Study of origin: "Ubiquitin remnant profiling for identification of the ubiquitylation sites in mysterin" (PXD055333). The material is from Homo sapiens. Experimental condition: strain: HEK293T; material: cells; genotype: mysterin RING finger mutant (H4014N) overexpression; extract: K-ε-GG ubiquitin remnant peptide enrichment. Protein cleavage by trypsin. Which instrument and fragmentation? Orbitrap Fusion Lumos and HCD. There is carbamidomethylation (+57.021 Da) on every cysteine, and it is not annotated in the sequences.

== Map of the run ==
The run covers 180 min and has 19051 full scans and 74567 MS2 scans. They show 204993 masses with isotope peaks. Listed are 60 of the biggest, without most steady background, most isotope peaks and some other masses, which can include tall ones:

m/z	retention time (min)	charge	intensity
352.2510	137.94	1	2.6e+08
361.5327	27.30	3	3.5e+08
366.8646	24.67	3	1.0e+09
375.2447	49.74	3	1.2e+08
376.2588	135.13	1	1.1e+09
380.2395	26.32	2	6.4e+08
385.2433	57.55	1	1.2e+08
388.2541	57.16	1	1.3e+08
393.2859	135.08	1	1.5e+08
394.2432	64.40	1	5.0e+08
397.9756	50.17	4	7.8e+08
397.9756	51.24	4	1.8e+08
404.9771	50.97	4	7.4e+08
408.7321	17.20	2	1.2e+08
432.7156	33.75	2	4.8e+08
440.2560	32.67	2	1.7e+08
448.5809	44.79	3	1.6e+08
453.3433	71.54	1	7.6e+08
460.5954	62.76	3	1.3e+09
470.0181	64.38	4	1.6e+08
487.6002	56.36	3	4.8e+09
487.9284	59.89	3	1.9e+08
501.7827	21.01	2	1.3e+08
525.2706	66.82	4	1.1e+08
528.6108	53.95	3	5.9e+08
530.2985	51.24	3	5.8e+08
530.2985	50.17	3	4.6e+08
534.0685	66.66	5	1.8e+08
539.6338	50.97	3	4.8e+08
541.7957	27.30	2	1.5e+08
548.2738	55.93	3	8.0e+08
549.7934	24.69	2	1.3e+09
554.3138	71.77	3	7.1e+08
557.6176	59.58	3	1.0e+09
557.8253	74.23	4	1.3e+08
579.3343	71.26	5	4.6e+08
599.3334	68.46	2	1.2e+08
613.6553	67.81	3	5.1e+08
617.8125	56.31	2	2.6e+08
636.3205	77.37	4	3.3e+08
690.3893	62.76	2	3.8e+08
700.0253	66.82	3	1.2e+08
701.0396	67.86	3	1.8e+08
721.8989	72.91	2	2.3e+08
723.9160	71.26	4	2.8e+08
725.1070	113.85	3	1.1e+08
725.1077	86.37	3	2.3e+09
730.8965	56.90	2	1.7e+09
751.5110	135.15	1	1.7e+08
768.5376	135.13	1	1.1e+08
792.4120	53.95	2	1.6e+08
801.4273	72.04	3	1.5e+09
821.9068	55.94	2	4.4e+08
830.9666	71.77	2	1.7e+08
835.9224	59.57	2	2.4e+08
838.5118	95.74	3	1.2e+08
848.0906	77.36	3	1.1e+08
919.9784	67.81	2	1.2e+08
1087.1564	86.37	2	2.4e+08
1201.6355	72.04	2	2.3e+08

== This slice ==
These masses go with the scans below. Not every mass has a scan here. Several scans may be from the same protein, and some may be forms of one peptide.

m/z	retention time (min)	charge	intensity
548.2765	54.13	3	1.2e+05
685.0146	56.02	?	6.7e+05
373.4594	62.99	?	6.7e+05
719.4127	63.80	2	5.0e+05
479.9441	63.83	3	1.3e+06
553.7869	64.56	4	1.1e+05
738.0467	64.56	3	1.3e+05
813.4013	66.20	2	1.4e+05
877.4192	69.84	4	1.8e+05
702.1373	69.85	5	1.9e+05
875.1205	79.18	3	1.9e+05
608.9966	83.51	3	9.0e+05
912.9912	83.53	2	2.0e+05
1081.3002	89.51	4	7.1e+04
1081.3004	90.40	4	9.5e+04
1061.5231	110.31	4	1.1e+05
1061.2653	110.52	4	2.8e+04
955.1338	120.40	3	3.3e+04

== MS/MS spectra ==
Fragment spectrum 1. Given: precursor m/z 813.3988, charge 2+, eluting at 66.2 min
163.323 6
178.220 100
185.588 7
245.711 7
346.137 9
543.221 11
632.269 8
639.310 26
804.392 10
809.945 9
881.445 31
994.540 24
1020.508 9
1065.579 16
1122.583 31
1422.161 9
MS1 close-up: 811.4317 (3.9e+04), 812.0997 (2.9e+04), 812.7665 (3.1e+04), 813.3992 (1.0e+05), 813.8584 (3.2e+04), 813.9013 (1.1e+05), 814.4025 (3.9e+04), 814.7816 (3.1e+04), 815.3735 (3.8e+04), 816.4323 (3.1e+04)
Ranked matches:
#1 [Gln->pyro-Glu]-QYAGTGALK[GG]TDFTR (90%)
Peak annotations:
- b3, 346.137
- b6-18, 543.221
- b7, 632.269
- y5, 639.310
- precursor-18^2+, 804.392
- y6, 881.445
- y7, 994.540
- y8, 1065.579
- y9, 1122.583

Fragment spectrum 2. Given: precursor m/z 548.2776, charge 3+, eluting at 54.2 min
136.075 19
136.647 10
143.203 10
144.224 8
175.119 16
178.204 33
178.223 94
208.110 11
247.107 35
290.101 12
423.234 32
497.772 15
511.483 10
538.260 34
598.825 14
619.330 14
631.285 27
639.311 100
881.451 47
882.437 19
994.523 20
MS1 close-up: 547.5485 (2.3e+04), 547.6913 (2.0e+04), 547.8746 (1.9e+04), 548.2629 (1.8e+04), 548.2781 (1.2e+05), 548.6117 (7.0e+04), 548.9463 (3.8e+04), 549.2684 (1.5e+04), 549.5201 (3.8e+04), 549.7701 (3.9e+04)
Relative to scan 1, this peptide measures about 17.03 Da heavier. Recurring here: that scan's y5, y6 and y7.
Ranked matches:
#1 QYAGTGALK[GG]TDFTR (90%)
Peak annotations:
- immonium Y, 136.075
- y1, 175.119
- y3, 423.234
- y7^2+, 497.772
- y4, 538.260
- b7-18, 631.285
- y5, 639.311
- y6, 881.451
- y7, 994.523

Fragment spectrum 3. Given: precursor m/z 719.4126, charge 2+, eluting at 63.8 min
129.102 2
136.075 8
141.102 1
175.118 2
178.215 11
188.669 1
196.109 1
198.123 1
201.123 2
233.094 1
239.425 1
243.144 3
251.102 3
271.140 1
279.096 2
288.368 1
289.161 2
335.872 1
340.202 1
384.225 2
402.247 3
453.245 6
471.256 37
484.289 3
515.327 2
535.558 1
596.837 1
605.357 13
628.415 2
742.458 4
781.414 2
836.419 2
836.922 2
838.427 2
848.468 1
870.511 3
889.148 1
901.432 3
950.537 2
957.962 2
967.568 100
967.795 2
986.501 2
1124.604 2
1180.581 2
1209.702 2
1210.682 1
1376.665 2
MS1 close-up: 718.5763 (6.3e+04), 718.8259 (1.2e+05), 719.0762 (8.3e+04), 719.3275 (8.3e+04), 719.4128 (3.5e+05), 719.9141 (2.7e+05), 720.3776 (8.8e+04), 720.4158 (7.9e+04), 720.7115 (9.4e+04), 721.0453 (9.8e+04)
Ranked matches:
#1 DLK[GG]PQNLLINR (99%)
Peak annotations:
- y1, 175.118
- a2, 201.123
- y2, 289.161
- y3, 402.247
- b3-18, 453.245
- b3, 471.256
- y8^2+, 484.289
- y4, 515.327
- y9-17^2+, 596.837
- y9^2+, 605.357
- y5, 628.415
- y6, 742.458
- y7, 870.511
- y8-17, 950.537
- y8, 967.568
- y9, 1209.702

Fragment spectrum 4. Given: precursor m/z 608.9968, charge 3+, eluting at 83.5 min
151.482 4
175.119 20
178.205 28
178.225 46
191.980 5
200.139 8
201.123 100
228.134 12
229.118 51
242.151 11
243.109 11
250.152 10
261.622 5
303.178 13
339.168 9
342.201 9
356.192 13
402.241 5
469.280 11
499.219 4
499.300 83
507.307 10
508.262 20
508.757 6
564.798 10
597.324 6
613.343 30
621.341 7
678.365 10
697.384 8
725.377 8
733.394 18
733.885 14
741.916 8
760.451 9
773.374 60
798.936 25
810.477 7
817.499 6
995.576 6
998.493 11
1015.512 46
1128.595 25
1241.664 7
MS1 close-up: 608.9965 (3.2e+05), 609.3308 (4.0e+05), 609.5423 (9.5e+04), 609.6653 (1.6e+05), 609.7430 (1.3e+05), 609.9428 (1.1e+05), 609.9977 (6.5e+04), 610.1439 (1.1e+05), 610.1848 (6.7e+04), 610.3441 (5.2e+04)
Ranked matches:
#1 DLLQNLLK[GG]CNPVQR (99%)
Peak annotations:
- y1, 175.119
- NL-28 internal, 200.139
- a2, 201.123
- NL internal, 228.134
- b2, 229.118
- LQ internal, 242.151
- QN internal, 243.109
- y4^2+, 250.152
- y2, 303.178
- b3, 342.201
- LQN internal, 356.192
- y3, 402.241
- LLQN internal, 469.280
- y4, 499.300
- y7^2+, 508.262
- y8^2+, 564.798
- y5, 613.343
- y9^2+, 621.341
- y10^2+, 678.365
- b6, 697.384
- y11-17^2+, 733.885
- y6, 773.374
- y12^2+, 798.936
- b7, 810.477
- y7-17, 998.493
- y7, 1015.512
- y8, 1128.595
- y9, 1241.664

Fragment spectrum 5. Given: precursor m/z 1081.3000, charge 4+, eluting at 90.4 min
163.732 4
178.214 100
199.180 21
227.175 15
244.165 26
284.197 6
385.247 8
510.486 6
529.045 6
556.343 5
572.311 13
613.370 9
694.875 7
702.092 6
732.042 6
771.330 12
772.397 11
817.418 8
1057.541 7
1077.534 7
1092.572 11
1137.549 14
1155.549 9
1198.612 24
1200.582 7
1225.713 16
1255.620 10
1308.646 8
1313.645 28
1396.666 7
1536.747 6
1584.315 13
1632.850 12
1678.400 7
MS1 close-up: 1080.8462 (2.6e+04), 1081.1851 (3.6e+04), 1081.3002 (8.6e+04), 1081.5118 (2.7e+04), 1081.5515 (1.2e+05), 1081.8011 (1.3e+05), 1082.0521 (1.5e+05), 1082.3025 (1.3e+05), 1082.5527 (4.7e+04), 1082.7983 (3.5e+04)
Ranked matches:
#1 LLGTPTEEQWPSMTK[GG]LPDYKPYPM[Oxidation]YPATTSLVNVVPK (90%)
Peak annotations:
- a2, 199.180
- b2, 227.175
- y2, 244.165
- b3, 284.197
- b4, 385.247
- y5, 556.343
- y12^2+, 613.370
- PTEEQW internal, 771.330
- PSMTK[GG]L internal, 772.397
- y19^2+, 1092.572
- b10-18, 1137.549
- b10, 1155.549
- y21^2+, 1198.612
- y12, 1225.713
- b21-17^2+, 1255.620
- y27^2+, 1584.315
- y15, 1632.850

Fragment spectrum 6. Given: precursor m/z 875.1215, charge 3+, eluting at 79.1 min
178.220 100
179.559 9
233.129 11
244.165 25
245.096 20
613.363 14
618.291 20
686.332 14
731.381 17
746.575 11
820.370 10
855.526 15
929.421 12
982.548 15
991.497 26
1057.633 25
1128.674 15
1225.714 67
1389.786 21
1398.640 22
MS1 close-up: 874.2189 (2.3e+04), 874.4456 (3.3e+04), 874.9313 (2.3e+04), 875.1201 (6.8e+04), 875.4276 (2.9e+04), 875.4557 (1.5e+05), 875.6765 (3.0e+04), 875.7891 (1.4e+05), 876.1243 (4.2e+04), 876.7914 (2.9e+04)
Compared with scan 5, the neutral mass is about 1698.83 Da lighter. The peaks in common include that scan's y2, y12 and y12^2+.
Ranked matches:
#1 LPDYK[GG]PYPM[Oxidation]YPATTSLVNVVPK (90%)
Peak annotations:
- y2, 244.165
- PM[Oxidation] internal, 245.096
- y12^2+, 613.363
- b9^2+, 618.291
- b5, 731.381
- y8, 855.526
- b7, 991.497
- y10, 1057.633
- y11, 1128.674
- y12, 1225.714
- b10, 1398.640

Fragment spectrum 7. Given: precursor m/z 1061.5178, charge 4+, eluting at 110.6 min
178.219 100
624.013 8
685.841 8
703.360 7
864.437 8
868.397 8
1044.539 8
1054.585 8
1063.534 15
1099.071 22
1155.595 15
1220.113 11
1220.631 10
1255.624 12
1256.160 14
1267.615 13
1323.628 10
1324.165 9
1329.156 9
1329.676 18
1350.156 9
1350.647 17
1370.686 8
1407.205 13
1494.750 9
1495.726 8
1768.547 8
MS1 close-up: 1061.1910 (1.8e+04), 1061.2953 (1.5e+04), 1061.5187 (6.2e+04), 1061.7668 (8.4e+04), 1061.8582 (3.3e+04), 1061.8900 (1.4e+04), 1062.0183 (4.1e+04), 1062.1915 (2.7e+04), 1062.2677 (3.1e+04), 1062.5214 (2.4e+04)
Ranked matches:
#1 LYSTSIDMWSAGCIFAELANAGRPLFPGNDVDDQLK[GG]R at M+1 (60%)
Peak annotations:
- y11^2+, 685.841
- y14^2+, 864.437
- y18^2+, 1063.534
- y19^2+, 1099.071
- y20^2+, 1155.595
- y21^2+, 1220.113
- y22^2+, 1255.624
- y23^2+, 1329.156
- y11, 1370.686

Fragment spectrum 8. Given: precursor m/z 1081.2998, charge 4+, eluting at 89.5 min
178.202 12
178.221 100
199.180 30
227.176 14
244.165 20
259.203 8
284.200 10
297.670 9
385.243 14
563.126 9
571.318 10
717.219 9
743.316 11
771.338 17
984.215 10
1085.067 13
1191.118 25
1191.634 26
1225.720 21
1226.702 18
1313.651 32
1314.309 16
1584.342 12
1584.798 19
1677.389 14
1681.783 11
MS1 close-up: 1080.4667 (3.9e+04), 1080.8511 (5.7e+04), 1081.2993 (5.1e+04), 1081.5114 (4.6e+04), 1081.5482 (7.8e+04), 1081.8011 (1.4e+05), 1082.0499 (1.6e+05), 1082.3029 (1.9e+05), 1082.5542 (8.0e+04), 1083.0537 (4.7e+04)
Ranked matches:
#1 LLGTPTEEQWPSMTK[GG]LPDYKPYPM[Oxidation]YPATTSLVNVVPK (25%)
#2 LLGTPTEEQWPSM[Oxidation]TKLPDYK[GG]PYPMYPATTSLVNVVPK (20%)
#3 LLGTPTEEQWPSM[Oxidation]TK[GG]LPDYKPYPMYPATTSLVNVVPK (15%)
Peak annotations for the first candidate:
- a2, 199.180
- b2, 227.176
- y2, 244.165
- b3, 284.200
- b4, 385.243
- PTEEQW internal, 771.338
- y12, 1225.720
- y27^2+, 1584.342

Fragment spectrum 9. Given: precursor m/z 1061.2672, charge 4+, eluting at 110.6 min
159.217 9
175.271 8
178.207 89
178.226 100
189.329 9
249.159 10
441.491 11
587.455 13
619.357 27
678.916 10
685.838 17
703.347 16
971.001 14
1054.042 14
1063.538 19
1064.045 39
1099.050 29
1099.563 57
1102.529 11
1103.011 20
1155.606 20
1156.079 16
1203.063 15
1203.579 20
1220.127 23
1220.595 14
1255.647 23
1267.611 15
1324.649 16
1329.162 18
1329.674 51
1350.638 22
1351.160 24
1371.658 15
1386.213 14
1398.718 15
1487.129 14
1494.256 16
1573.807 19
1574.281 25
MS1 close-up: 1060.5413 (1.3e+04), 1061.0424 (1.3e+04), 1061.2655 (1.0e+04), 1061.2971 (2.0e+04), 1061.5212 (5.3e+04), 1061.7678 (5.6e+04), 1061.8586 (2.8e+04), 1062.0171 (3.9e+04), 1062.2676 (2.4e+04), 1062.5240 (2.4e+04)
Ranked matches:
#1 LYSTSIDMWSAGCIFAELANAGRPLFPGNDVDDQLK[GG]R (90%)
Peak annotations:
- a2, 249.159
- y11^2+, 685.838
- y16^2+, 971.001
- y18^2+, 1063.538
- y18^2+ isotope, 1064.045
- y19^2+, 1099.050
- y8, 1102.529
- y20^2+, 1155.606
- y21^2+, 1220.127
- y22^2+, 1255.647
- y23^2+, 1329.162
- y23^2+ isotope, 1329.674
- y26^2+, 1494.256

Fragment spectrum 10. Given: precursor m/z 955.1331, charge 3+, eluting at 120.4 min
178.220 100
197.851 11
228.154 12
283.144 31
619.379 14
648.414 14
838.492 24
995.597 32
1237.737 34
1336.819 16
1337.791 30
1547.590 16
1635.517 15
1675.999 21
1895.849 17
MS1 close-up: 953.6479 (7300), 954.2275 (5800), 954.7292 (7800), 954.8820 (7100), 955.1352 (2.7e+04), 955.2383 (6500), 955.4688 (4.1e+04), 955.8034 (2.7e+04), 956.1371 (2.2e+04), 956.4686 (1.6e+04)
Ranked matches:
#1 YFDSCN[Deamidated]GDLDPEIVK[GG]SFLFQLLK (60%)
Peak annotations:
- a2, 283.144
- y9^2+, 619.379
- y5, 648.414
- y13^2+, 838.492
- y8, 995.597
- y9, 1237.737
- y10, 1336.819
- y13, 1675.999

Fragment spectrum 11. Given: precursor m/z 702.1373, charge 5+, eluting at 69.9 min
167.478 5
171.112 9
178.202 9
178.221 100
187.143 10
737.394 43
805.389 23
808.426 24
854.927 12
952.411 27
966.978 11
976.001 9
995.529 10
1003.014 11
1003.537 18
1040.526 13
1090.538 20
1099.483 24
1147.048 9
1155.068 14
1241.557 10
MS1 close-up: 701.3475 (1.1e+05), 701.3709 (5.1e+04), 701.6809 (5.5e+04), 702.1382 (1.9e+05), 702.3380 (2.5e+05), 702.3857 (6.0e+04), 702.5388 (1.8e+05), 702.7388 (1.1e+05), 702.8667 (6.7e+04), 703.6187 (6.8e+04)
Ranked matches:
#1 GIDSEGHAANFVETEQIVHYN[Deamidated]GSK[GG]ASFVQTR (90%)
Peak annotations:
- b2, 171.112
- y6, 737.394
- y13^2+, 805.389
- y7, 808.426
- y14^2+, 854.927
- b10, 952.411
- y16-17^2+, 966.978
- y18^2+, 1090.538
- b11, 1099.483
- y19^2+, 1155.068

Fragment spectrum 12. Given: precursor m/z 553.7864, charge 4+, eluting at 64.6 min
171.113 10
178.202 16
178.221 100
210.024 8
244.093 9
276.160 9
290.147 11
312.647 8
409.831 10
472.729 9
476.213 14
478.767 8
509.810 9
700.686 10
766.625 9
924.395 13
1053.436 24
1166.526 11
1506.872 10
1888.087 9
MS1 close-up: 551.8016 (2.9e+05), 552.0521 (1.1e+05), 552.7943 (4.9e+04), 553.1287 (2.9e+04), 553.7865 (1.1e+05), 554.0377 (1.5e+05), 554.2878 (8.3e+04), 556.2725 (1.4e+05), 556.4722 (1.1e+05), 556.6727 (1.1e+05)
Ranked matches:
#1 LGVLHVGQK[GG]LEEQDEFEK (90%)
Peak annotations:
- b2, 171.113
- y2, 276.160
- y7, 924.395
- y8, 1053.436
- y9, 1166.526

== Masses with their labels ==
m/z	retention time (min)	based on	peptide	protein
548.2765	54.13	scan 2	QYAGTGALK[GG]TDFTR	SACM1L
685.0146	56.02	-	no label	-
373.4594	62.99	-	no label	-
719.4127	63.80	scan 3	DLK[GG]PQNLLINR	CDK5
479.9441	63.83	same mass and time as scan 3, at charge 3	DLK[GG]PQNLLINR	CDK5
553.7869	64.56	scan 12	LGVLHVGQK[GG]LEEQDEFEK	SACM1L
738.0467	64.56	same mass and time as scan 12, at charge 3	LGVLHVGQK[GG]LEEQDEFEK	SACM1L
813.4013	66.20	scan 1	[Gln->pyro-Glu]-QYAGTGALK[GG]TDFTR	SACM1L
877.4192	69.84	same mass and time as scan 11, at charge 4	GIDSEGHAANFVETEQIVHYN[Deamidated]GSK[GG]ASFVQTR	SACM1L
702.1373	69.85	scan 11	GIDSEGHAANFVETEQIVHYN[Deamidated]GSK[GG]ASFVQTR	SACM1L
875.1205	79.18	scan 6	LPDYK[GG]PYPM[Oxidation]YPATTSLVNVVPK	CDK5
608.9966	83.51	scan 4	DLLQNLLK[GG]CNPVQR	CDK5
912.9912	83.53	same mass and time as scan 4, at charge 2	DLLQNLLK[GG]CNPVQR	CDK5
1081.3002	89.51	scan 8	LLGTPTEEQWPSMTK[GG]LPDYKPYPM[Oxidation]YPATTSLVNVVPK (only a guess)	CDK5, if the peptide is right
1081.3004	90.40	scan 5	LLGTPTEEQWPSMTK[GG]LPDYKPYPM[Oxidation]YPATTSLVNVVPK	CDK5
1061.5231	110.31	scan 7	LYSTSIDMWSAGCIFAELANAGRPLFPGNDVDDQLK[GG]R at M+1 (uncertain)	CDK5, if the peptide is right
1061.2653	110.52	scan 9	LYSTSIDMWSAGCIFAELANAGRPLFPGNDVDDQLK[GG]R	CDK5
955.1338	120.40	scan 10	YFDSCN[Deamidated]GDLDPEIVK[GG]SFLFQLLK (uncertain)	CDK5, if the peptide is right

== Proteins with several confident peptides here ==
- Scans 1, 2, 11 and 12: 3 peptides of Phosphatidylinositol-3-phosphatase SAC1 (SACM1L, Q9NTJ5). These scans cover residues 227-257, 415-432 and 448-461 of its 587 residues.
- Scans 3, 4, 5, 6 and 9: 5 peptides of Cyclin-dependent kinase 5 (CDK5, Q00535). These scans cover residues 126-136, 178-214, 218-254 and 261-274 of its 292 residues. Scans 7, 8 and 10 may belong here too.